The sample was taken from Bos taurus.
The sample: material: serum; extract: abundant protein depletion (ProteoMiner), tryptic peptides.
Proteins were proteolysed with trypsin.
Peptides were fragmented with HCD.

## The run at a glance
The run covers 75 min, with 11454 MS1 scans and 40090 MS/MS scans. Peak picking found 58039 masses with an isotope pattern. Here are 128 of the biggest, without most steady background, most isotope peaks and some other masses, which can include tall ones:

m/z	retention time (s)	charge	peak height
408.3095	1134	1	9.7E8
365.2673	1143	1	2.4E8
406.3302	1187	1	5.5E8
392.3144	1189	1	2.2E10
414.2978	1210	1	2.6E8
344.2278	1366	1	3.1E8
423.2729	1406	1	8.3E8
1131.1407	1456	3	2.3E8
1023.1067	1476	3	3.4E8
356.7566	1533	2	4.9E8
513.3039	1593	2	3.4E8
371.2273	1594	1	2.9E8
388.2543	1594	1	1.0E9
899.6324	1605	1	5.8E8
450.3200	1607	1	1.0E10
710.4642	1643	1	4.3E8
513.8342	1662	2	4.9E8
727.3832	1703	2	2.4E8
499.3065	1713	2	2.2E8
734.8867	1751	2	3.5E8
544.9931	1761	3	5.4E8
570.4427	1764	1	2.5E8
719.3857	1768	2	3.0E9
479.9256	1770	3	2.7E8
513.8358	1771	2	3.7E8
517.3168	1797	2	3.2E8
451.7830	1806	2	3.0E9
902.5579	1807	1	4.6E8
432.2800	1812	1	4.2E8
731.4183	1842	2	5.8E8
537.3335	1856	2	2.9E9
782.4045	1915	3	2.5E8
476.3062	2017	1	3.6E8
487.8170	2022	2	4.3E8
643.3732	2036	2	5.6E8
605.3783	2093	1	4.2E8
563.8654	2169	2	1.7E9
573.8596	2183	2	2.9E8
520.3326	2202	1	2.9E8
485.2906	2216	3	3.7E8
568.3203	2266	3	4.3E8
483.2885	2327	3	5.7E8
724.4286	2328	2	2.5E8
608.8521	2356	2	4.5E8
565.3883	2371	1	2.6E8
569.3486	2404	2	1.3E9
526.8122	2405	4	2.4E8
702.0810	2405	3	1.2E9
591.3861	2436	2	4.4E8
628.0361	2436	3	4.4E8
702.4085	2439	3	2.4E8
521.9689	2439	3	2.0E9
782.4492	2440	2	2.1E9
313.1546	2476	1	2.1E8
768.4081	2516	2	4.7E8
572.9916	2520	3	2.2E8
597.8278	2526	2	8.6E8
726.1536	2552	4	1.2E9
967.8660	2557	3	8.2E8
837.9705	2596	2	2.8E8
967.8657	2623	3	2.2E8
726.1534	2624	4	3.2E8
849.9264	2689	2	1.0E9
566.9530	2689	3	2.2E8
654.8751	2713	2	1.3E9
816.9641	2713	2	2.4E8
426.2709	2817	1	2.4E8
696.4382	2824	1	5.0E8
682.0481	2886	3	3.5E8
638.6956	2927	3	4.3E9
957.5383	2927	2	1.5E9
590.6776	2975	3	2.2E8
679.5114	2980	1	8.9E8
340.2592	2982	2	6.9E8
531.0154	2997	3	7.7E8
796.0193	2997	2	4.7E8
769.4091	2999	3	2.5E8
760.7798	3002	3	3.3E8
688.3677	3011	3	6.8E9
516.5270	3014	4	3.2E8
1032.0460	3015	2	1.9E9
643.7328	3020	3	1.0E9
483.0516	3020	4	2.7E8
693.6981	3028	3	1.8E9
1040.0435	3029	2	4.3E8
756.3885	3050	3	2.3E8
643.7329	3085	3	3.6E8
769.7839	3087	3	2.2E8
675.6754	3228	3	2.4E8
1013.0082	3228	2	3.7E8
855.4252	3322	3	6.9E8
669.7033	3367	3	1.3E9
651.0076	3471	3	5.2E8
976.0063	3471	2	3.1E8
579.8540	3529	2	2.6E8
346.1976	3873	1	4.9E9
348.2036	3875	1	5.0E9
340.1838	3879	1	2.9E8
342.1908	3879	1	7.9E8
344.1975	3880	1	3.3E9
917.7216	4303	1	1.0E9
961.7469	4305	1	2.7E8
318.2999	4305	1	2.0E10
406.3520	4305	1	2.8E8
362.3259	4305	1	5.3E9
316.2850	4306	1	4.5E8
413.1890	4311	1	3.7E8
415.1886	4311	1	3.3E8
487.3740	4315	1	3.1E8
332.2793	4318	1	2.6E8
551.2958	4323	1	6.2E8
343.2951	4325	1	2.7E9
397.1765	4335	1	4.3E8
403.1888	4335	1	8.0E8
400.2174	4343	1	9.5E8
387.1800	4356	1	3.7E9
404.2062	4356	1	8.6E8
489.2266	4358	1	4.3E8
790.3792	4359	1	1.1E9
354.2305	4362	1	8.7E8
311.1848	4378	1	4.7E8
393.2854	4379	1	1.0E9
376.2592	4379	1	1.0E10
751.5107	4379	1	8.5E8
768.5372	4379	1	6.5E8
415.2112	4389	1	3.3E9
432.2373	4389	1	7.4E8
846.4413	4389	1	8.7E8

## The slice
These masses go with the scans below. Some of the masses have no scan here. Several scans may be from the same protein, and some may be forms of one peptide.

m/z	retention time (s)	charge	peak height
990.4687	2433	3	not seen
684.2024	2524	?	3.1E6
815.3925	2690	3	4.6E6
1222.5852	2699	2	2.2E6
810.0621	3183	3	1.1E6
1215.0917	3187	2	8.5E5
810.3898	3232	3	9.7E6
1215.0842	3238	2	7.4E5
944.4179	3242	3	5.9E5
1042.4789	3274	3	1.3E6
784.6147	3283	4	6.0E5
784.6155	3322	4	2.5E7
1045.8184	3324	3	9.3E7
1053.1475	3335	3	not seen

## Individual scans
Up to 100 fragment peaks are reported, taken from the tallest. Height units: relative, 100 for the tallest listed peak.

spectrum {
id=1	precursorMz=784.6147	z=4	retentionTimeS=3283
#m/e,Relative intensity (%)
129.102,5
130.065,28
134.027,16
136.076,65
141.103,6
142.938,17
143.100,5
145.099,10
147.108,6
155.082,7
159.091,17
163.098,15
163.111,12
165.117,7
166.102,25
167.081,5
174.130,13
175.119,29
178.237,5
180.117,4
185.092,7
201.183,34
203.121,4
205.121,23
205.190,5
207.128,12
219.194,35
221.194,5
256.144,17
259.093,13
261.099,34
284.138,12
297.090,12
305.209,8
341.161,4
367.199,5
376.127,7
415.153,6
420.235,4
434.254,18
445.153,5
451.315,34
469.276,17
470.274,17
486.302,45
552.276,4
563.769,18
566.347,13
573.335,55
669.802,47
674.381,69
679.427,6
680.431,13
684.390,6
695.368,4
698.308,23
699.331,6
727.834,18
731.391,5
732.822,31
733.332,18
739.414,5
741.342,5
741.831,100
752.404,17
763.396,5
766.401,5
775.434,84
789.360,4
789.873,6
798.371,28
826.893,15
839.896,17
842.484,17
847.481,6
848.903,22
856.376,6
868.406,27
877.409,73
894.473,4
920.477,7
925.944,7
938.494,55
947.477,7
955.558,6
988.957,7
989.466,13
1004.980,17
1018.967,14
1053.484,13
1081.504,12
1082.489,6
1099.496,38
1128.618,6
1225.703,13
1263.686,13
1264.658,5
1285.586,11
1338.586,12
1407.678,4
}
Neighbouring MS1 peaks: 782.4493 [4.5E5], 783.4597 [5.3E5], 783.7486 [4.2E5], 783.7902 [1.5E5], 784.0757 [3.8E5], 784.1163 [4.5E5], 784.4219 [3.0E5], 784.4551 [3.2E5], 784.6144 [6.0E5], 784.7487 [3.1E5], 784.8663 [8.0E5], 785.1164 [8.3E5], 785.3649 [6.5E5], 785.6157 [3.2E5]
Labelled peaks: {"175.119": "y(1)+ +R", "486.302": "y(4)+ +PTL", "573.335": "y(5)+ +S", "674.381": "y(6)+ +T", "775.434": "y(7)+ +T", "938.494": "y(8)+ +Y", "1099.496": "y(9)+ +C[+58.0055]", "1285.586": "y(10)+ +W", "434.254": "b(1)+ +[+304.2054]-E", "695.368": "b(3)+ +NF", "856.376": "b(4)+ +C[+58.0055]", "563.769": "b(6)++ +RN", "1338.586": "b(8)+ +PD", "669.802": "b(8)++", "698.308": "b(9)++ +G", "741.831": "b(10)++ +S", "798.371": "b(11)++ +I", "848.903": "b(12)++ +T", "877.409": "b(13)++ +G", "925.944": "b(14)++ +P", "1018.967": "b(15)++ +W", "469.276": "y(4)-NH3+", "920.477": "y(8)-H2O+", "1081.504": "y(9)-H2O+", "1082.489": "y(9)-NH3+", "1053.484": "y(19)-H2O++", "732.822": "b(10)-H2O++", "733.332": "b(10)-NH3++", "789.360": "b(11)-H2O++", "789.873": "b(11)-NH3++", "839.896": "b(12)-H2O++", "868.406": "b(13)-H2O++", "155.082": "int GP", "167.081": "int SP-H2O", "185.092": "int SP", "256.144": "int PW-CO", "284.138": "int PW", "341.161": "int GPW", "445.153": "int PWC[+58.0055]", "136.076": "imm. Y", "159.091": "imm. W"}
Assignment: [+304.2054]-ENFC[+58.0055]RNPDGSITGPWC[+58.0055]YTTSPTLR, 0.90
Protein: Prothrombin (F2, P00735, Bos taurus)

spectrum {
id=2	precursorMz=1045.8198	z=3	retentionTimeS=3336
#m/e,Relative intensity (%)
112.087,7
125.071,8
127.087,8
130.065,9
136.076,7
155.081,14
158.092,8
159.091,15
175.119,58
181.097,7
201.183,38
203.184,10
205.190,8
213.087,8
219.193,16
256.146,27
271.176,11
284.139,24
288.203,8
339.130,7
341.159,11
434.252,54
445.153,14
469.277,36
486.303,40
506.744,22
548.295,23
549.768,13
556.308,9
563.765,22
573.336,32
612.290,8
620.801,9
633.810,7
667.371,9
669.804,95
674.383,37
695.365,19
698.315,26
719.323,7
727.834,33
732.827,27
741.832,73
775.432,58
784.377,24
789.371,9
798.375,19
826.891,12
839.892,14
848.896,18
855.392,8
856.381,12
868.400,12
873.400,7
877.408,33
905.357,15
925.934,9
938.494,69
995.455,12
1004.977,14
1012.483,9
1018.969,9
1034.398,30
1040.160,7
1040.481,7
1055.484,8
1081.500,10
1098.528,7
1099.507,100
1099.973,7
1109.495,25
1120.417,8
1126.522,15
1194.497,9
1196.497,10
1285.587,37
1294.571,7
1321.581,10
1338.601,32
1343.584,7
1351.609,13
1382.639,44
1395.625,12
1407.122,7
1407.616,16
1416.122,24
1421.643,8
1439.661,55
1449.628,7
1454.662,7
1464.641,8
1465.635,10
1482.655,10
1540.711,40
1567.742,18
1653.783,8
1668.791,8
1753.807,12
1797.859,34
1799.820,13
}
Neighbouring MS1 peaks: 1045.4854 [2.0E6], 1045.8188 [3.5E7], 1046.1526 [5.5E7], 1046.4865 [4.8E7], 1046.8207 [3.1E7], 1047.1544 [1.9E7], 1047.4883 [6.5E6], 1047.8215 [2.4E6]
The same neutral mass as scan 1, at another charge. Shared peaks include scan 1's y(1)+, y(4)+, y(5)+, y(6)+, y(7)+, y(8)+, y(9)+ and y(10)+.
Labelled peaks: {"175.119": "y(1)+ +R", "288.203": "y(2)+ +L", "486.303": "y(4)+ +PT", "573.336": "y(5)+ +S", "674.383": "y(6)+ +T", "775.432": "y(7)+ +T", "938.494": "y(8)+ +Y", "1099.507": "y(9)+ +C[+58.0055]", "1285.587": "y(10)+ +W", "1382.639": "y(11)+ +P", "1439.661": "y(12)+ +G", "1540.711": "y(13)+ +T", "1653.783": "y(14)+ +I", "1797.859": "y(16)+ +GS", "1294.571": "y(22)++", "1351.609": "y(23)++ +N", "434.252": "b(1)+ +[+304.2054]-E", "548.295": "b(2)+ +N", "695.365": "b(3)+ +F", "856.381": "b(4)+ +C[+58.0055]", "1012.483": "b(5)+ +R", "506.744": "b(5)++", "1126.522": "b(6)+ +N", "563.765": "b(6)++", "612.290": "b(7)++ +P", "1338.601": "b(8)+ +D", "669.804": "b(8)++", "1395.625": "b(9)+ +G", "698.315": "b(9)++", "1482.655": "b(10)+ +S", "741.832": "b(10)++", "798.375": "b(11)++ +I", "848.896": "b(12)++ +T", "1753.807": "b(13)+ +G", "877.408": "b(13)++", "925.934": "b(14)++ +P", "1018.969": "b(15)++ +W", "158.092": "y(1)-NH3+", "271.176": "y(2)-NH3+", "469.277": "y(4)-NH3+", "556.308": "y(5)-NH3+", "1081.500": "y(9)-H2O+", "1421.643": "y(12)-H2O+", "995.455": "b(5)-NH3+", "1109.495": "b(6)-NH3+", "1321.581": "b(8)-NH3+", "1464.641": "b(10)-H2O+", "1465.635": "b(10)-NH3+", "732.827": "b(10)-H2O++", "789.371": "b(11)-H2O++", "839.892": "b(12)-H2O++", "868.400": "b(13)-H2O++", "1416.122": "b(22)-NH3++", "667.371": "a(3)+", "1098.528": "a(6)+", "1454.662": "a(10)+", "127.087": "int GP-CO", "155.081": "int GP", "213.087": "int PD", "256.146": "int PW-CO", "284.139": "int PW", "341.159": "int GPW", "445.153": "int PWC[+58.0055]", "112.087": "imm. R-NH3", "136.076": "imm. Y", "159.091": "imm. W"}
Assignment: [+304.2054]-ENFC[+58.0055]RNPDGSITGPWC[+58.0055]YTTSPTLR, 0.90
Protein: Prothrombin (F2, P00735, Bos taurus)

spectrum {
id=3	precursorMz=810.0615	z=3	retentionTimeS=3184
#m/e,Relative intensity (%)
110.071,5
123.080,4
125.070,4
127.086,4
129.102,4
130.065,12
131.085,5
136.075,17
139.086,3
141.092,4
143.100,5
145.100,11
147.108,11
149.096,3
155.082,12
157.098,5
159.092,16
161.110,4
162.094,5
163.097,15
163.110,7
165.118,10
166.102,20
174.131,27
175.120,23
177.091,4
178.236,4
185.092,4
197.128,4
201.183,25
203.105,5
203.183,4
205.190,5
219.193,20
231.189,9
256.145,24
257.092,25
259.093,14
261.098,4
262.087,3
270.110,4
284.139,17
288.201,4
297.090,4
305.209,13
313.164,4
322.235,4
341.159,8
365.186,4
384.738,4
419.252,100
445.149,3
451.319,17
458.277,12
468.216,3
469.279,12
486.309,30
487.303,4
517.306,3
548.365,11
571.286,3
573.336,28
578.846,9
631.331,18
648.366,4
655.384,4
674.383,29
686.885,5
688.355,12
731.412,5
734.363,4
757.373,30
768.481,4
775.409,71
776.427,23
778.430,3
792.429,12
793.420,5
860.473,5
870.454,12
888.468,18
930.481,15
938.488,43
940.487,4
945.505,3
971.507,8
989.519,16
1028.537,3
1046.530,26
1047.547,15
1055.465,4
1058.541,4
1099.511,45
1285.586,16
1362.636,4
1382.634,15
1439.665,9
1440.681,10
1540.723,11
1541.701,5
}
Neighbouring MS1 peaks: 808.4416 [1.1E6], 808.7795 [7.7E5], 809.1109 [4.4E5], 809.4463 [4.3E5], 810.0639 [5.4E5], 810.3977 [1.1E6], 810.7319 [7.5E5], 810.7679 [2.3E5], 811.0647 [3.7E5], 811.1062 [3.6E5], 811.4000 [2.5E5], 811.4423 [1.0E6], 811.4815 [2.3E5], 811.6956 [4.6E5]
Compared with scan 1, the neutral mass is about 707.27 Da lighter. Recurring here: scan 1's y(1)+, y(4)+, y(5)+, y(6)+, y(8)+, y(9)+ and y(10)+. Moved by the same mass: that scan's b(8)+ to 631.331 (b(3)+ here).
Labelled peaks: {"175.120": "y(1)+ +R", "288.201": "y(2)+ +L", "486.309": "y(4)+ +PT", "573.336": "y(5)+ +S", "674.383": "y(6)+ +T", "938.488": "y(8)+ +YT", "1099.511": "y(9)+ +C[+58.0055]", "1285.586": "y(10)+ +W", "1382.634": "y(11)+ +P", "1439.665": "y(12)+ +G", "1540.723": "y(13)+ +T", "419.252": "b(1)+ +[+304.2054]-N", "631.331": "b(3)+ +PD", "688.355": "b(4)+ +G", "888.468": "b(6)+ +SI", "989.519": "b(7)+ +T", "1046.530": "b(8)+ +G", "469.279": "y(4)-NH3+", "757.373": "b(5)-H2O+", "870.454": "b(6)-H2O+", "971.507": "b(7)-H2O+", "1028.537": "b(8)-H2O+", "860.473": "a(6)+", "127.086": "int GP-CO", "155.082": "int GP", "157.098": "int SP-CO", "185.092": "int SP", "256.145": "int PW-CO", "270.110": "int PDG", "284.139": "int PW", "341.159": "int GPW", "136.075": "imm. Y", "159.092": "imm. W", "1440.681": "y(12)+ isotope"}
Assignment: [+304.2054]-NPDGSITGPWC[+58.0055]YTTSPTLR, 0.90
Protein: Prothrombin (F2, P00735, Bos taurus)

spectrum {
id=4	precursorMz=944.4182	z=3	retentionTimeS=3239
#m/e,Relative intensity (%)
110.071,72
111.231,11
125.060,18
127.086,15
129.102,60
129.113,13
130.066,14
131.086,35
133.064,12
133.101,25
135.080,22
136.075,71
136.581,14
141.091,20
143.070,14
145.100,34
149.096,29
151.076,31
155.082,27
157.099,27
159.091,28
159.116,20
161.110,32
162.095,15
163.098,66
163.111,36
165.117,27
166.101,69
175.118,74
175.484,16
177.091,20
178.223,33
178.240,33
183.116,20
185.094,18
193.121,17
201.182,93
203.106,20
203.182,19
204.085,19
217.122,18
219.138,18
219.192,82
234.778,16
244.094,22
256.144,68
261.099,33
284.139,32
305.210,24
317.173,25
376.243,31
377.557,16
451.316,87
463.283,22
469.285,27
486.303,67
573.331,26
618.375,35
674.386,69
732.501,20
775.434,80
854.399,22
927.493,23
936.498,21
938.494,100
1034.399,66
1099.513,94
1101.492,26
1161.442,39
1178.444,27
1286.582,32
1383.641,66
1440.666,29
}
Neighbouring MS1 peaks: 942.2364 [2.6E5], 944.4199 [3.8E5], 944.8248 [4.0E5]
Compared with scan 1, the neutral mass is about 304.20 Da lighter. The peaks in common include that scan's y(1)+, y(4)+, y(5)+, y(6)+, y(7)+, y(8)+ and y(9)+. Moved by the same mass: that scan's b(8)+ to 1034.399.
Labelled peaks: {"175.118": "y(1)+ +R", "486.303": "y(4)+ +PTL", "573.331": "y(5)+ +S", "674.386": "y(6)+ +T", "775.434": "y(7)+ +T", "938.494": "y(8)+ +Y", "1099.513": "y(9)+ +C[+58.0055]", "244.094": "b(2)+ +EN", "1034.399": "b(8)+", "1178.444": "b(10)+ +GS", "469.285": "y(4)-NH3+", "1161.442": "b(10)-NH3+", "129.113": "imm. R", "136.075": "imm. Y", "159.091": "imm. W"}
Assignment: ENFC[+58.0055]RNPDGSITGPWC[+58.0055]YTTSPTLR, 0.90
Protein: Prothrombin (F2, P00735, Bos taurus)

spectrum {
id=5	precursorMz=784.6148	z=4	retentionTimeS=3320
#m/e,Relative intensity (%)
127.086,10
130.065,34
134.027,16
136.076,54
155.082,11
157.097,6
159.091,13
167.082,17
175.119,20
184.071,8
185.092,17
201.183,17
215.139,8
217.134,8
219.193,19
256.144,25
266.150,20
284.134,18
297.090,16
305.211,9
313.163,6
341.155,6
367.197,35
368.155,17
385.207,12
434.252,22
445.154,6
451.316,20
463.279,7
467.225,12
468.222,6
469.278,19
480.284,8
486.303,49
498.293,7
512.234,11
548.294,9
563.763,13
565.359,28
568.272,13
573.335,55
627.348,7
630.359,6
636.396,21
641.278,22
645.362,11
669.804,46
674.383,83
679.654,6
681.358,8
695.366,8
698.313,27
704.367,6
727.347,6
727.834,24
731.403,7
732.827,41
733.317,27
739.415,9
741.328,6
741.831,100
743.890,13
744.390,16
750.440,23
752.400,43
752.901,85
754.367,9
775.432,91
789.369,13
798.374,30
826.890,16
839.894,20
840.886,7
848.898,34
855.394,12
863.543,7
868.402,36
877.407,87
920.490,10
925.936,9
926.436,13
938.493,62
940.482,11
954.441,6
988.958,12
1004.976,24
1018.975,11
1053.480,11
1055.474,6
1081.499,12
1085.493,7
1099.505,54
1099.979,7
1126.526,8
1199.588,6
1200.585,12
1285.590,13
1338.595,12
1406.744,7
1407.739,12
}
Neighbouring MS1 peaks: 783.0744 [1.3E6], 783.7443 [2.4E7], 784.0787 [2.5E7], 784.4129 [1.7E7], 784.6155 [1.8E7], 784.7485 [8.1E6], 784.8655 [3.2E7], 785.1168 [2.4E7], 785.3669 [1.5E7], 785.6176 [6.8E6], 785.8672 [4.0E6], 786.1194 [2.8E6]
Same precursor as scan 1. The peaks in common include scan 1's y(1)+, y(4)+, y(5)+, y(6)+, y(7)+, y(8)+, y(9)+ and y(10)+.
Labelled peaks: {"175.119": "y(1)+ +R", "486.303": "y(4)+ +PTL", "573.335": "y(5)+ +S", "674.383": "y(6)+ +T", "775.432": "y(7)+ +T", "938.493": "y(8)+ +Y", "1099.505": "y(9)+ +C[+58.0055]", "1285.590": "y(10)+ +W", "434.252": "b(1)+ +[+304.2054]-E", "548.294": "b(2)+ +N", "695.366": "b(3)+ +F", "1126.526": "b(6)+ +C[+58.0055]RN", "563.763": "b(6)++", "1338.595": "b(8)+ +PD", "669.804": "b(8)++", "698.313": "b(9)++ +G", "741.831": "b(10)++ +S", "798.374": "b(11)++ +I", "848.898": "b(12)++ +T", "877.407": "b(13)++ +G", "925.936": "b(14)++ +P", "1018.975": "b(15)++ +W", "469.278": "y(4)-NH3+", "920.490": "y(8)-H2O+", "1081.499": "y(9)-H2O+", "1053.480": "y(19)-H2O++", "732.827": "b(10)-H2O++", "733.317": "b(10)-NH3++", "789.369": "b(11)-H2O++", "839.894": "b(12)-H2O++", "868.402": "b(13)-H2O++", "127.086": "int GP-CO", "155.082": "int GP", "157.097": "int SP-CO", "167.082": "int SP-H2O", "185.092": "int SP", "215.139": "int IT", "445.154": "int PWC[+58.0055]", "136.076": "imm. Y", "159.091": "imm. W", "305.211": "cleaved tag", "926.436": "b(14)++ isotope"}
Assignment: [+304.2054]-ENFC[+58.0055]RNPDGSITGPWC[+58.0055]YTTSPTLR, 0.90
Protein: Prothrombin (F2, P00735, Bos taurus)

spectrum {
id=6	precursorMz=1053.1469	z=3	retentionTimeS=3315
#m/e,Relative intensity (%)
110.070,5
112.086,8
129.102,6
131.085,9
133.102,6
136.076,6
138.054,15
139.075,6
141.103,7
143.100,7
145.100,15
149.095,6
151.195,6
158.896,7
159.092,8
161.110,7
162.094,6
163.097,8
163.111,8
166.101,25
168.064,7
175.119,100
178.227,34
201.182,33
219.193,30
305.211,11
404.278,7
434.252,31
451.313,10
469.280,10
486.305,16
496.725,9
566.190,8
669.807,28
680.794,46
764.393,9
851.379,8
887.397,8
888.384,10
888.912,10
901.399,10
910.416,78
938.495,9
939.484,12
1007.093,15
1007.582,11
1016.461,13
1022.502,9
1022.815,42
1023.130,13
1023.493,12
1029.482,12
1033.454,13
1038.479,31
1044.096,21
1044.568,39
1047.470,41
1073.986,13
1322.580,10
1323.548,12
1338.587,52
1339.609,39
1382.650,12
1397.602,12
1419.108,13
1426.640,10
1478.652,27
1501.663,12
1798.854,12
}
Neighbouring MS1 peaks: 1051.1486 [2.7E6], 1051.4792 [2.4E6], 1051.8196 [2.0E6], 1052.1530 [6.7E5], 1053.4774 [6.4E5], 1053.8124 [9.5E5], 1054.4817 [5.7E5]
Labelled peaks: no ion series assigned
Assignment: unassigned

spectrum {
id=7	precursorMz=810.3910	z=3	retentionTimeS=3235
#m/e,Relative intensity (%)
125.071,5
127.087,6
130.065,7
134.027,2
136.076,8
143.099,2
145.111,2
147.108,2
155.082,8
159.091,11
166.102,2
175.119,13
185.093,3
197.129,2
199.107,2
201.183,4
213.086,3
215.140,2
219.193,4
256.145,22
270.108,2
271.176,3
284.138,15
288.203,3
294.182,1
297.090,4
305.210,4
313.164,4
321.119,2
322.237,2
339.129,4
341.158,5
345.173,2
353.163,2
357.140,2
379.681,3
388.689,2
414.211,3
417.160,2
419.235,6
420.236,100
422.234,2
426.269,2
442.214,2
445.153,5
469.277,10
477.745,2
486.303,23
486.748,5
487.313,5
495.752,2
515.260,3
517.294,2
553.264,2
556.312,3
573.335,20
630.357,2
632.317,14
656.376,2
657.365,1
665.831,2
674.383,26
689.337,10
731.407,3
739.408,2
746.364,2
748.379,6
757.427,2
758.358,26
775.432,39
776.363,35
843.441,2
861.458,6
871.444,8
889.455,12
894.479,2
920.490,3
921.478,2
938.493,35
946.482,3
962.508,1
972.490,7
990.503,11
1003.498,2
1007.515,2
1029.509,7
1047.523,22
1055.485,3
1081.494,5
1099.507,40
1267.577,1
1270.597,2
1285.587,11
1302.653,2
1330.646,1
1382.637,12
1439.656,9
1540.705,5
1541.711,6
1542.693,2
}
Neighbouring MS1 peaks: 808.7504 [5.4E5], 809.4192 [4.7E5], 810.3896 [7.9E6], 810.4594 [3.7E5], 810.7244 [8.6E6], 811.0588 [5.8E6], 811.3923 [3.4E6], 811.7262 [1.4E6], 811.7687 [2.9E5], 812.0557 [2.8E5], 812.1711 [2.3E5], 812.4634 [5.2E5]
Relative to scan 3, the neutral mass is about 0.99 Da heavier. Recurring here: that scan's y(5)+, y(6)+, y(8)+, y(9)+, y(10)+, y(11)+, y(12)+ and y(13)+. Moved by the same mass: scan 3's b(1)+ to 420.236, b(3)+ to 632.317, b(4)+ to 689.337, b(6)+ to 889.455, b(7)+ to 990.503.
Labelled peaks: {"175.119": "y(1)+ +R", "288.203": "y(2)+ +L", "486.303": "y(4)+ +PT", "573.335": "y(5)+ +S", "674.383": "y(6)+ +T", "775.432": "y(7)+ +T", "938.493": "y(8)+ +Y", "1099.507": "y(9)+ +C[+58.0055]", "1285.587": "y(10)+ +W", "1382.637": "y(11)+ +P", "1439.656": "y(12)+ +G", "1540.705": "y(13)+ +T", "420.236": "b(1)+ +[+304.2054]-N[+0.9840]", "517.294": "b(2)+ +P", "632.317": "b(3)+ +D", "689.337": "b(4)+ +G", "889.455": "b(6)+ +SI", "990.503": "b(7)+ +T", "1047.523": "b(8)+ +G", "1330.646": "b(10)+ +PW", "271.176": "y(2)-NH3+", "469.277": "y(4)-NH3+", "556.312": "y(5)-NH3+", "656.376": "y(6)-H2O+", "920.490": "y(8)-H2O+", "1081.494": "y(9)-H2O+", "1267.577": "y(10)-H2O+", "758.358": "b(5)-H2O+", "871.444": "b(6)-H2O+", "972.490": "b(7)-H2O+", "1029.509": "b(8)-H2O+", "861.458": "a(6)+", "962.508": "a(7)+", "1302.653": "a(10)+", "127.087": "int GP-CO", "155.082": "int GP", "185.093": "int SP", "197.129": "int IT-H2O", "199.107": "int PT", "213.086": "int PD", "215.140": "int IT", "256.145": "int PW-CO", "270.108": "int PDG", "284.138": "int PW", "341.158": "int GPW", "357.140": "int PDGS", "445.153": "int PWC[+58.0055]", "136.076": "imm. Y", "159.091": "imm. W", "305.210": "cleaved tag", "1541.711": "y(13)+ isotope"}
Assignment: [+304.2054]-N[+0.9840]PDGSITGPWC[+58.0055]YTTSPTLR, 0.90
Protein: Prothrombin (F2, P00735, Bos taurus)

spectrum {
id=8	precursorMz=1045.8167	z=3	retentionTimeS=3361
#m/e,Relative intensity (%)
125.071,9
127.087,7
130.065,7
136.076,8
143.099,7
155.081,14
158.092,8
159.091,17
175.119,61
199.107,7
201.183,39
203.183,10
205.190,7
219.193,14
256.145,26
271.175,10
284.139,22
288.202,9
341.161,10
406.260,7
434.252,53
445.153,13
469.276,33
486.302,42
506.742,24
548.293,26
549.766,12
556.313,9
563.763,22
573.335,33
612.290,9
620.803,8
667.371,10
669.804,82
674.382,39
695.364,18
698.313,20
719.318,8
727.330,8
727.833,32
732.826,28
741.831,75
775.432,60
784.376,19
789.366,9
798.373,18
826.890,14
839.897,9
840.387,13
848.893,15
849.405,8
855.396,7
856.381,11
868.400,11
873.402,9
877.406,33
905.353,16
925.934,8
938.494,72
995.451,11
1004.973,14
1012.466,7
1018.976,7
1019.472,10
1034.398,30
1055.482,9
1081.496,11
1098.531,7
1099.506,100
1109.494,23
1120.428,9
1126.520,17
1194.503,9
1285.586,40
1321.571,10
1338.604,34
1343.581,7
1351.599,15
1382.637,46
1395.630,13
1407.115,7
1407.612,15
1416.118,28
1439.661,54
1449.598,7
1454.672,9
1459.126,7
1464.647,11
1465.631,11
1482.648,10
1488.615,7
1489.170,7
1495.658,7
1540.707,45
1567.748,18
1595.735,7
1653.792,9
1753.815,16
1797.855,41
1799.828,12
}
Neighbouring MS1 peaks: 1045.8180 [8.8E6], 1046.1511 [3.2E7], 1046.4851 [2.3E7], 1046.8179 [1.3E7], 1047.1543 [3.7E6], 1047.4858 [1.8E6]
The same neutral mass as scan 1, at another charge. Shared peaks include that scan's y(1)+, y(4)+, y(5)+, y(6)+, y(7)+, y(8)+, y(9)+ and y(10)+.
Labelled peaks: {"175.119": "y(1)+ +R", "288.202": "y(2)+ +L", "486.302": "y(4)+ +PT", "573.335": "y(5)+ +S", "674.382": "y(6)+ +T", "775.432": "y(7)+ +T", "938.494": "y(8)+ +Y", "1099.506": "y(9)+ +C[+58.0055]", "1285.586": "y(10)+ +W", "1382.637": "y(11)+ +P", "1439.661": "y(12)+ +G", "1540.707": "y(13)+ +T", "1653.792": "y(14)+ +I", "1797.855": "y(16)+ +GS", "1351.599": "y(23)++", "434.252": "b(1)+ +[+304.2054]-E", "548.293": "b(2)+ +N", "695.364": "b(3)+ +F", "856.381": "b(4)+ +C[+58.0055]", "506.742": "b(5)++ +R", "1126.520": "b(6)+ +N", "563.763": "b(6)++", "612.290": "b(7)++ +P", "1338.604": "b(8)+ +D", "669.804": "b(8)++", "1395.630": "b(9)+ +G", "698.313": "b(9)++", "1482.648": "b(10)+ +S", "741.831": "b(10)++", "1595.735": "b(11)+ +I", "798.373": "b(11)++", "848.893": "b(12)++ +T", "1753.815": "b(13)+ +G", "877.406": "b(13)++", "925.934": "b(14)++ +P", "1018.976": "b(15)++ +W", "158.092": "y(1)-NH3+", "271.175": "y(2)-NH3+", "469.276": "y(4)-NH3+", "556.313": "y(5)-NH3+", "1081.496": "y(9)-H2O+", "995.451": "b(5)-NH3+", "1109.494": "b(6)-NH3+", "1321.571": "b(8)-NH3+", "1464.647": "b(10)-H2O+", "1465.631": "b(10)-NH3+", "732.826": "b(10)-H2O++", "789.366": "b(11)-H2O++", "839.897": "b(12)-H2O++", "840.387": "b(12)-NH3++", "868.400": "b(13)-H2O++", "1416.118": "b(22)-NH3++", "406.260": "a(1)+", "667.371": "a(3)+", "1098.531": "a(6)+", "1567.748": "a(11)+", "127.087": "int GP-CO", "155.081": "int GP", "199.107": "int PT", "256.145": "int PW-CO", "284.139": "int PW", "341.161": "int GPW", "445.153": "int PWC[+58.0055]", "136.076": "imm. Y", "159.091": "imm. W", "1019.472": "b(15)++ isotope"}
Assignment: [+304.2054]-ENFC[+58.0055]RNPDGSITGPWC[+58.0055]YTTSPTLR, 0.90
Protein: Prothrombin (F2, P00735, Bos taurus)

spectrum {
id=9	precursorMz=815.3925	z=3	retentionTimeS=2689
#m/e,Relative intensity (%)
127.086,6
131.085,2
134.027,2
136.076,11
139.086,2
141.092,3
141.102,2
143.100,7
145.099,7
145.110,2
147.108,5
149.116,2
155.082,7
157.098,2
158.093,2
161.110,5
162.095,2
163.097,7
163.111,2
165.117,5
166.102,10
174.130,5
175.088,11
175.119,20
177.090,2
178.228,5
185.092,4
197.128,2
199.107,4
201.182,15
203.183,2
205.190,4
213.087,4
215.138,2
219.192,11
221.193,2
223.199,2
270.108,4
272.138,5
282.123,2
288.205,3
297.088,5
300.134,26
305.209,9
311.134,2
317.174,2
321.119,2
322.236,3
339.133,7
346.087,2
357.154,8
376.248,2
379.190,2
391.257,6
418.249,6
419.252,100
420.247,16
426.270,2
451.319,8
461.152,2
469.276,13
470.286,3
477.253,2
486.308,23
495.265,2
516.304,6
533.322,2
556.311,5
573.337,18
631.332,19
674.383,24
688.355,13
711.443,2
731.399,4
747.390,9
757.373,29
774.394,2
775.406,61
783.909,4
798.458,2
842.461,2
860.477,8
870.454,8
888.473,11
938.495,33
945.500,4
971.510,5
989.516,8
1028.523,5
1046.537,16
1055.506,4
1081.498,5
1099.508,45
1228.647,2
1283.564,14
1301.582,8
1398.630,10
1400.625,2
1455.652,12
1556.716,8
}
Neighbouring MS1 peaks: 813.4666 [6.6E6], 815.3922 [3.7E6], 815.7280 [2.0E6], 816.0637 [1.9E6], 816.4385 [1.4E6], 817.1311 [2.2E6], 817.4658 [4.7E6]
Labelled peaks: {"175.119": "y(1)+ +R", "288.205": "y(2)+ +L", "486.308": "y(4)+ +PT", "573.337": "y(5)+ +S", "674.383": "y(6)+ +T", "938.495": "y(8)+ +YT", "1099.508": "y(9)+ +C[+58.0055]", "1301.582": "y(10)+ +W[+15.9949]", "1398.630": "y(11)+ +P", "1455.652": "y(12)+ +G", "1556.716": "y(13)+ +T", "419.252": "b(1)+ +[+304.2054]-N", "516.304": "b(2)+ +P", "631.332": "b(3)+ +D", "688.355": "b(4)+ +G", "888.473": "b(6)+ +SI", "989.516": "b(7)+ +T", "1046.537": "b(8)+ +G", "158.093": "y(1)-NH3+", "469.276": "y(4)-NH3+", "556.311": "y(5)-NH3+", "1081.498": "y(9)-H2O+", "1283.564": "y(10)-H2O+", "757.373": "b(5)-H2O+", "870.454": "b(6)-H2O+", "971.510": "b(7)-H2O+", "1028.523": "b(8)-H2O+", "391.257": "a(1)+", "860.477": "a(6)+", "127.086": "int GP-CO", "155.082": "int GP", "157.098": "int SP-CO", "185.092": "int SP", "197.128": "int IT-H2O", "199.107": "int PT", "213.087": "int PD", "215.138": "int IT", "270.108": "int PDG", "272.138": "int PW[+15.9949]-CO", "300.134": "int PW[+15.9949]", "357.154": "int GPW[+15.9949]", "461.152": "int PW[+15.9949]C[+58.0055]", "136.076": "imm. Y"}
Assignment: [+304.2054]-NPDGSITGPW[+15.9949]C[+58.0055]YTTSPTLR, 0.40 / anything else, 0.60
Protein: Prothrombin (F2, P00735, Bos taurus), if the peptide is right

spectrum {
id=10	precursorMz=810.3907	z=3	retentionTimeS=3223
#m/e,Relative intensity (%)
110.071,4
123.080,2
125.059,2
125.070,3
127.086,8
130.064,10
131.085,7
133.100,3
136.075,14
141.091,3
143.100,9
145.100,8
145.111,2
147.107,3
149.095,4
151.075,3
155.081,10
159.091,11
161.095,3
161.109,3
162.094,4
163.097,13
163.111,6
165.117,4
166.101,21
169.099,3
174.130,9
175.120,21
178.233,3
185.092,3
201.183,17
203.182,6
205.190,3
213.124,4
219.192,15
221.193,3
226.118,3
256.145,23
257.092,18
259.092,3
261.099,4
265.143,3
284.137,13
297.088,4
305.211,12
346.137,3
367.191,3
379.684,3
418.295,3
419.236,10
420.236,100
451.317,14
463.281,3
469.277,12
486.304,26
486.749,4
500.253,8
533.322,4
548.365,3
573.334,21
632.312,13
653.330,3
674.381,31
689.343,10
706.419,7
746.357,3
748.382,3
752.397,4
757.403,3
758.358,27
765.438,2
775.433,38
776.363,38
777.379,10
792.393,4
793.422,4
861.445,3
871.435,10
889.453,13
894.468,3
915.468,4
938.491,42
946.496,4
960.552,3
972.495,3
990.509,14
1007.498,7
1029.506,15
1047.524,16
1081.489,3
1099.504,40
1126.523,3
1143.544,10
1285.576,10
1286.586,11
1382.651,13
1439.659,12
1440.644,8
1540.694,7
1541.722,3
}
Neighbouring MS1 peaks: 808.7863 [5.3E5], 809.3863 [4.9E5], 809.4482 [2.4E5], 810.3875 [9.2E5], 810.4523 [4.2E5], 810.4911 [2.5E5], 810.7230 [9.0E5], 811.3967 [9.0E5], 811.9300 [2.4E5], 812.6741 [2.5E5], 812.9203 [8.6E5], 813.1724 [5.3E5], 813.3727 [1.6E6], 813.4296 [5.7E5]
Same precursor as scan 7 and at about the same time. Shared peaks include scan 7's y(6)+, y(7)+, y(8)+, y(9)+, y(10)+, y(11)+, y(12)+ and y(13)+.
Labelled peaks: {"175.120": "y(1)+ +R", "486.304": "y(4)+ +PTL", "573.334": "y(5)+ +S", "674.381": "y(6)+ +T", "775.433": "y(7)+ +T", "938.491": "y(8)+ +Y", "1099.504": "y(9)+ +C[+58.0055]", "1285.576": "y(10)+ +W", "1382.651": "y(11)+ +P", "1439.659": "y(12)+ +G", "1540.694": "y(13)+ +T", "420.236": "b(1)+ +[+304.2054]-N[+0.9840]", "632.312": "b(3)+ +PD", "689.343": "b(4)+ +G", "776.363": "b(5)+ +S", "889.453": "b(6)+ +I", "990.509": "b(7)+ +T", "1047.524": "b(8)+ +G", "469.277": "y(4)-NH3+", "1081.489": "y(9)-H2O+", "758.358": "b(5)-H2O+", "871.435": "b(6)-H2O+", "972.495": "b(7)-H2O+", "1029.506": "b(8)-H2O+", "127.086": "int GP-CO", "155.081": "int GP", "185.092": "int SP", "256.145": "int PW-CO", "284.137": "int PW", "136.075": "imm. Y", "159.091": "imm. W", "305.211": "cleaved tag", "1286.586": "y(10)+ isotope"}
Assignment: [+304.2054]-N[+0.9840]PDGSITGPWC[+58.0055]YTTSPTLR, 0.90
Protein: Prothrombin (F2, P00735, Bos taurus)

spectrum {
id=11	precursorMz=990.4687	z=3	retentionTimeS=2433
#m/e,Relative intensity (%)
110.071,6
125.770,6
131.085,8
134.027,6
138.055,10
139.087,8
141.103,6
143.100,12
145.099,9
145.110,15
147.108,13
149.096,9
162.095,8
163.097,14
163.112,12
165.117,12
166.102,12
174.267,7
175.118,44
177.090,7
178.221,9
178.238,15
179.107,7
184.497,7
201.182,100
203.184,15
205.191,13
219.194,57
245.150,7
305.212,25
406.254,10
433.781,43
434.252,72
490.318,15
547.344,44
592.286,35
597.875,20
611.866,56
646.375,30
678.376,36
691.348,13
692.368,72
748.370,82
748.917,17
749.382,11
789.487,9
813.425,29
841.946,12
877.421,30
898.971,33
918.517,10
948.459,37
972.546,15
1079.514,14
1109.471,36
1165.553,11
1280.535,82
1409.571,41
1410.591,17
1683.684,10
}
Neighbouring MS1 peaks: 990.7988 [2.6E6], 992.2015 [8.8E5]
Labelled peaks: {"175.118": "y(1)+ +R", "434.252": "b(1)+ +[+304.2054]-E", "433.781": "b(2)++ +K[+304.2054]", "490.318": "b(3)++ +L", "547.344": "b(4)++ +N", "611.866": "b(5)++ +E", "692.368": "b(6)++ +C[+58.0055]", "748.917": "b(7)++ +L", "813.425": "b(8)++ +E", "841.946": "b(9)++ +G", "898.971": "b(10)++ +N", "1079.514": "b(13)++ +C[+58.0055]AE", "592.286": "y(5)-CH4SO+", "691.348": "y(6)-CH4SO+", "748.370": "y(7)-CH4SO+", "1109.471": "y(10)-CH4SO+", "1280.535": "y(12)-CH4SO+", "1409.571": "y(13)-CH4SO+", "406.254": "a(1)+", "305.212": "cleaved tag"}
Assignment: [+304.2054]-EK[+304.2054]LNEC[+58.0055]LEGNC[+58.0055]AEGVGM[+15.9949]NYR, 0.90
Protein: Prothrombin (F2, P00735, Bos taurus)

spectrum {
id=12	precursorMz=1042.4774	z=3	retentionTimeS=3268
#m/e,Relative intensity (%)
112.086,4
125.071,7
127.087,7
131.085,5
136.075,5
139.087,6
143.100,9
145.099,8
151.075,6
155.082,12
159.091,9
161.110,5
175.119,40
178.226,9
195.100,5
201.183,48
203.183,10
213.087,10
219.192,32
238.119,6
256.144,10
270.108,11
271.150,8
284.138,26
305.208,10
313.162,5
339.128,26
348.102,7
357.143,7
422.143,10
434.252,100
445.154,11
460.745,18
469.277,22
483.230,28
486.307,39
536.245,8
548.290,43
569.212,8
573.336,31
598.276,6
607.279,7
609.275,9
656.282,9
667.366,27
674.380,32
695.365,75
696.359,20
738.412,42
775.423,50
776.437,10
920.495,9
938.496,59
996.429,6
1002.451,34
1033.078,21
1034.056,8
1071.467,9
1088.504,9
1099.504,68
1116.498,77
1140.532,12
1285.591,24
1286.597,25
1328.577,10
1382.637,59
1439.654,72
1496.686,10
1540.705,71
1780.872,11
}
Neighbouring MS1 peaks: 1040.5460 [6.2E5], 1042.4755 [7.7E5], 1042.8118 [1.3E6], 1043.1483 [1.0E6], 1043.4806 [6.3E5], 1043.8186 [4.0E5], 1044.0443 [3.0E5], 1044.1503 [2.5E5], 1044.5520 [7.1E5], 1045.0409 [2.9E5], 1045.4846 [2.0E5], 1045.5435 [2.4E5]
Labelled peaks: {"175.119": "y(1)+ +R", "486.307": "y(4)+ +PTL", "573.336": "y(5)+ +S", "674.380": "y(6)+ +T", "775.423": "y(7)+ +T", "938.496": "y(8)+ +Y", "1099.504": "y(9)+ +C[+58.0055]", "1285.591": "y(10)+ +W", "1382.637": "y(11)+ +P", "1439.654": "y(12)+ +G", "1540.705": "y(13)+ +T", "1140.532": "y(20)++", "434.252": "b(1)+ +[+304.2054]-E", "548.290": "b(2)+ +N", "695.365": "b(3)+ +F", "1002.451": "b(5)+ +C[+47.9847]R", "1116.498": "b(6)+ +N", "607.279": "b(7)++ +P", "1328.577": "b(8)+ +D", "469.277": "y(4)-NH3+", "920.495": "y(8)-H2O+", "460.745": "y(8)-H2O++", "598.276": "b(7)-H2O++", "656.282": "b(8)-NH3++", "667.366": "a(3)+", "1088.504": "a(6)+", "127.087": "int GP-CO", "155.082": "int GP", "213.087": "int PD", "256.144": "int PW-CO", "270.108": "int PDG", "271.150": "int RN", "284.138": "int PW", "348.102": "int WC[+58.0055]", "422.143": "int C[+47.9847]RN", "445.154": "int PWC[+58.0055]", "483.230": "int RNPD", "569.212": "int NFC[+47.9847]R", "112.086": "imm. R-NH3", "136.075": "imm. Y", "159.091": "imm. W", "1286.597": "y(10)+ isotope"}
Assignment: [+304.2054]-ENFC[+47.9847]RNPDGSITGPWC[+58.0055]YTTSPTLR, 0.40 / anything else, 0.60
Protein: Prothrombin (F2, P00735, Bos taurus), if the peptide is right

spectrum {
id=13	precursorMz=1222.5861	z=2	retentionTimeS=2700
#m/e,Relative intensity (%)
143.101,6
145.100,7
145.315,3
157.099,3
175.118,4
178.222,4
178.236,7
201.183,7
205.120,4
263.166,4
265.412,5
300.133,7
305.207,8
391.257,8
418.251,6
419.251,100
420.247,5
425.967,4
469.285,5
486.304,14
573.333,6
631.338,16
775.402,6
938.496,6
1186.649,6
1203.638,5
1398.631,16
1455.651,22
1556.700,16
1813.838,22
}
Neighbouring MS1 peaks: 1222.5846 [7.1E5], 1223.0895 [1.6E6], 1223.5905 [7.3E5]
Labelled peaks: {"175.118": "y(1)+ +R", "486.304": "y(4)+ +PTL", "573.333": "y(5)+ +S", "938.496": "y(8)+ +YTT", "1398.631": "y(11)+ +PW[+15.9949]C[+58.0055]", "1455.651": "y(12)+ +G", "1556.700": "y(13)+ +T", "1813.838": "y(16)+ +GSI", "419.251": "b(1)+ +[+304.2054]-N", "631.338": "b(3)+ +PD", "391.257": "a(1)+", "300.133": "int PW[+15.9949]"}
Assignment: [+304.2054]-NPDGSITGPW[+15.9949]C[+58.0055]YTTSPTLR, 0.30 / [+304.2054]-NPDGSITGP[+15.9949]WC[+58.0055]YTTSPTLR, 0.10 / anything else, 0.60
Protein: Prothrombin (F2, P00735, Bos taurus), if the peptide is right

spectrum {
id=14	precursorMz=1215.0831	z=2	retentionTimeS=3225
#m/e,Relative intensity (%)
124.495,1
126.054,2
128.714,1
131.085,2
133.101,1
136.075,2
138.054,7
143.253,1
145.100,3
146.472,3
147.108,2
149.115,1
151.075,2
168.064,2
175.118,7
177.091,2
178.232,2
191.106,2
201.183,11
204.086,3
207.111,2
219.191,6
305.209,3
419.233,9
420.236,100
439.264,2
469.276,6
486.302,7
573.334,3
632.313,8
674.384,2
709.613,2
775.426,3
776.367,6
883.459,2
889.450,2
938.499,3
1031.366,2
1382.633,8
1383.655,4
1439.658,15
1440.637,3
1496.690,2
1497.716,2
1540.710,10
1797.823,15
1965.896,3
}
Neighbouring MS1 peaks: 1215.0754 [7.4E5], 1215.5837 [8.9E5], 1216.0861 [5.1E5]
Same neutral mass as scan 7, in a different charge state and at about the same time. Recurring here: scan 7's y(4)+, y(5)+, y(6)+, y(7)+, y(8)+, y(11)+, y(12)+ and y(13)+.
Labelled peaks: {"175.118": "y(1)+ +R", "486.302": "y(4)+ +PTL", "573.334": "y(5)+ +S", "674.384": "y(6)+ +T", "775.426": "y(7)+ +T", "938.499": "y(8)+ +Y", "1382.633": "y(11)+ +PWC[+58.0055]", "1439.658": "y(12)+ +G", "1540.710": "y(13)+ +T", "1797.823": "y(16)+ +GSI", "420.236": "b(1)+ +[+304.2054]-N[+0.9840]", "632.313": "b(3)+ +PD", "776.367": "b(5)+ +GS", "889.450": "b(6)+ +I", "469.276": "y(4)-NH3+", "136.075": "imm. Y", "305.209": "cleaved tag"}
Assignment: [+304.2054]-N[+0.9840]PDGSITGPWC[+58.0055]YTTSPTLR, 0.90
Protein: Prothrombin (F2, P00735, Bos taurus)

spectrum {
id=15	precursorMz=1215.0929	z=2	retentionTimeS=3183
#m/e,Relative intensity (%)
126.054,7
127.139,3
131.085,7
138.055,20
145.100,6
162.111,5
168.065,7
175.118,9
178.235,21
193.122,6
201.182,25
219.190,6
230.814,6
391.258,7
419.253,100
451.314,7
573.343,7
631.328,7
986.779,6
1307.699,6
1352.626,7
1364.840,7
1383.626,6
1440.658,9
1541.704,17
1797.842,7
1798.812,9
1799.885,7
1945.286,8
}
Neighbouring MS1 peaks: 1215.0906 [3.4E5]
Labelled peaks: {"175.118": "y(1)+ +R", "573.343": "y(5)+", "1797.842": "y(16)+", "419.253": "b(1)+ +[+304.2054]-N", "631.328": "b(3)+ +PD", "391.258": "a(1)+"}
Assignment: [+304.2054]-NPDGSITGPWC[+58.0055]YTTSPTLR with an M+1 precursor, 0.60 / anything else, 0.40
Protein: Prothrombin (F2, P00735, Bos taurus), if the peptide is right

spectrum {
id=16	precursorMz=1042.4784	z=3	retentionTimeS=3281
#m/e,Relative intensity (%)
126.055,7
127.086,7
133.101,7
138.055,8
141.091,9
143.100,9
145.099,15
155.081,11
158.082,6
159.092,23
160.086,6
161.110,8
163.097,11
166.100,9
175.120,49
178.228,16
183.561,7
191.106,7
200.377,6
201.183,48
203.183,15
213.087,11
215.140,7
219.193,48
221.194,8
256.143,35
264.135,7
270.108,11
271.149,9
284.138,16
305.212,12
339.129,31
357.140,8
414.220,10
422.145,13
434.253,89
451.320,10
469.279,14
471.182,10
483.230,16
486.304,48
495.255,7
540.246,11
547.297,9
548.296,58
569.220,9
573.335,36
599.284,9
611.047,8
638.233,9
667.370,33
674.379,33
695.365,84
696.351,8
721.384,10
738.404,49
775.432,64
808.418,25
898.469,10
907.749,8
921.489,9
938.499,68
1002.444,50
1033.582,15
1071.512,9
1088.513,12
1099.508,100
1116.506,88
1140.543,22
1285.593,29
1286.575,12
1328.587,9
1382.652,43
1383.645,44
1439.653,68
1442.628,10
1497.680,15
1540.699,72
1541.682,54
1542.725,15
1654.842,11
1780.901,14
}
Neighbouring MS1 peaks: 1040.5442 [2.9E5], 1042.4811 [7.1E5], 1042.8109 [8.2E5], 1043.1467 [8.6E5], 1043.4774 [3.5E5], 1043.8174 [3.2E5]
Labelled peaks: {"175.120": "y(1)+ +R", "486.304": "y(4)+ +PTL", "573.335": "y(5)+ +S", "674.379": "y(6)+ +T", "775.432": "y(7)+ +T", "938.499": "y(8)+ +Y", "1099.508": "y(9)+ +C[+58.0055]", "1285.593": "y(10)+ +W", "1382.652": "y(11)+ +P", "1439.653": "y(12)+ +G", "1540.699": "y(13)+ +T", "1140.543": "y(20)++", "434.253": "b(1)+ +[+304.2054]-E", "548.296": "b(2)+ +N", "695.365": "b(3)+ +F", "1002.444": "b(5)+ +C[+47.9847]R", "1116.506": "b(6)+ +N", "1328.587": "b(8)+ +PD", "469.279": "y(4)-NH3+", "667.370": "a(3)+", "1088.513": "a(6)+", "127.086": "int GP-CO", "155.081": "int GP", "213.087": "int PD", "215.140": "int IT", "256.143": "int PW-CO", "270.108": "int PDG", "271.149": "int RN", "284.138": "int PW", "357.140": "int PDGS", "422.145": "int C[+47.9847]RN", "483.230": "int RNPD", "159.092": "imm. W", "305.212": "cleaved tag", "1383.645": "y(11)+ isotope"}
Assignment: [+304.2054]-ENFC[+47.9847]RNPDGSITGPWC[+58.0055]YTTSPTLR, 0.40 / anything else, 0.60
Protein: Prothrombin (F2, P00735, Bos taurus), if the peptide is right

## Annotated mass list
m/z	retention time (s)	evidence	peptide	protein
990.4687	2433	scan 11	[+304.2054]-EK[+304.2054]LNEC[+58.0055]LEGNC[+58.0055]AEGVGM[+15.9949]NYR	F2
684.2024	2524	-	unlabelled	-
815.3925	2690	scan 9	[+304.2054]-NPDGSITGPW[+15.9949]C[+58.0055]YTTSPTLR (only a guess)	F2, if the peptide is right
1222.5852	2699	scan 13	[+304.2054]-NPDGSITGPW[+15.9949]C[+58.0055]YTTSPTLR (only a guess)	F2, if the peptide is right
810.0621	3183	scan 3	[+304.2054]-NPDGSITGPWC[+58.0055]YTTSPTLR	F2
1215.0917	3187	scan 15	[+304.2054]-NPDGSITGPWC[+58.0055]YTTSPTLR with an M+1 precursor (uncertain)	F2, if the peptide is right
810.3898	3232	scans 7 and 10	[+304.2054]-N[+0.9840]PDGSITGPWC[+58.0055]YTTSPTLR	F2
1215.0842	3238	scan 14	[+304.2054]-N[+0.9840]PDGSITGPWC[+58.0055]YTTSPTLR	F2
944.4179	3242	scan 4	ENFC[+58.0055]RNPDGSITGPWC[+58.0055]YTTSPTLR	F2
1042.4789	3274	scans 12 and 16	[+304.2054]-ENFC[+47.9847]RNPDGSITGPWC[+58.0055]YTTSPTLR (only a guess)	F2, if the peptide is right
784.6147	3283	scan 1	[+304.2054]-ENFC[+58.0055]RNPDGSITGPWC[+58.0055]YTTSPTLR	F2
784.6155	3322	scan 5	[+304.2054]-ENFC[+58.0055]RNPDGSITGPWC[+58.0055]YTTSPTLR	F2
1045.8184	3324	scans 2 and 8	[+304.2054]-ENFC[+58.0055]RNPDGSITGPWC[+58.0055]YTTSPTLR	F2
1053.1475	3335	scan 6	unlabelled	-

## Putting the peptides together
- Scans 1, 2, 3, 4, 5, 7, 8, 10, 11 and 14: 3 peptides of Prothrombin (F2, P00735, Bos taurus). These scans cover residues 99-118 and 155-178 of its 625 residues. Scans 9, 12, 13, 15 and 16 may belong here too.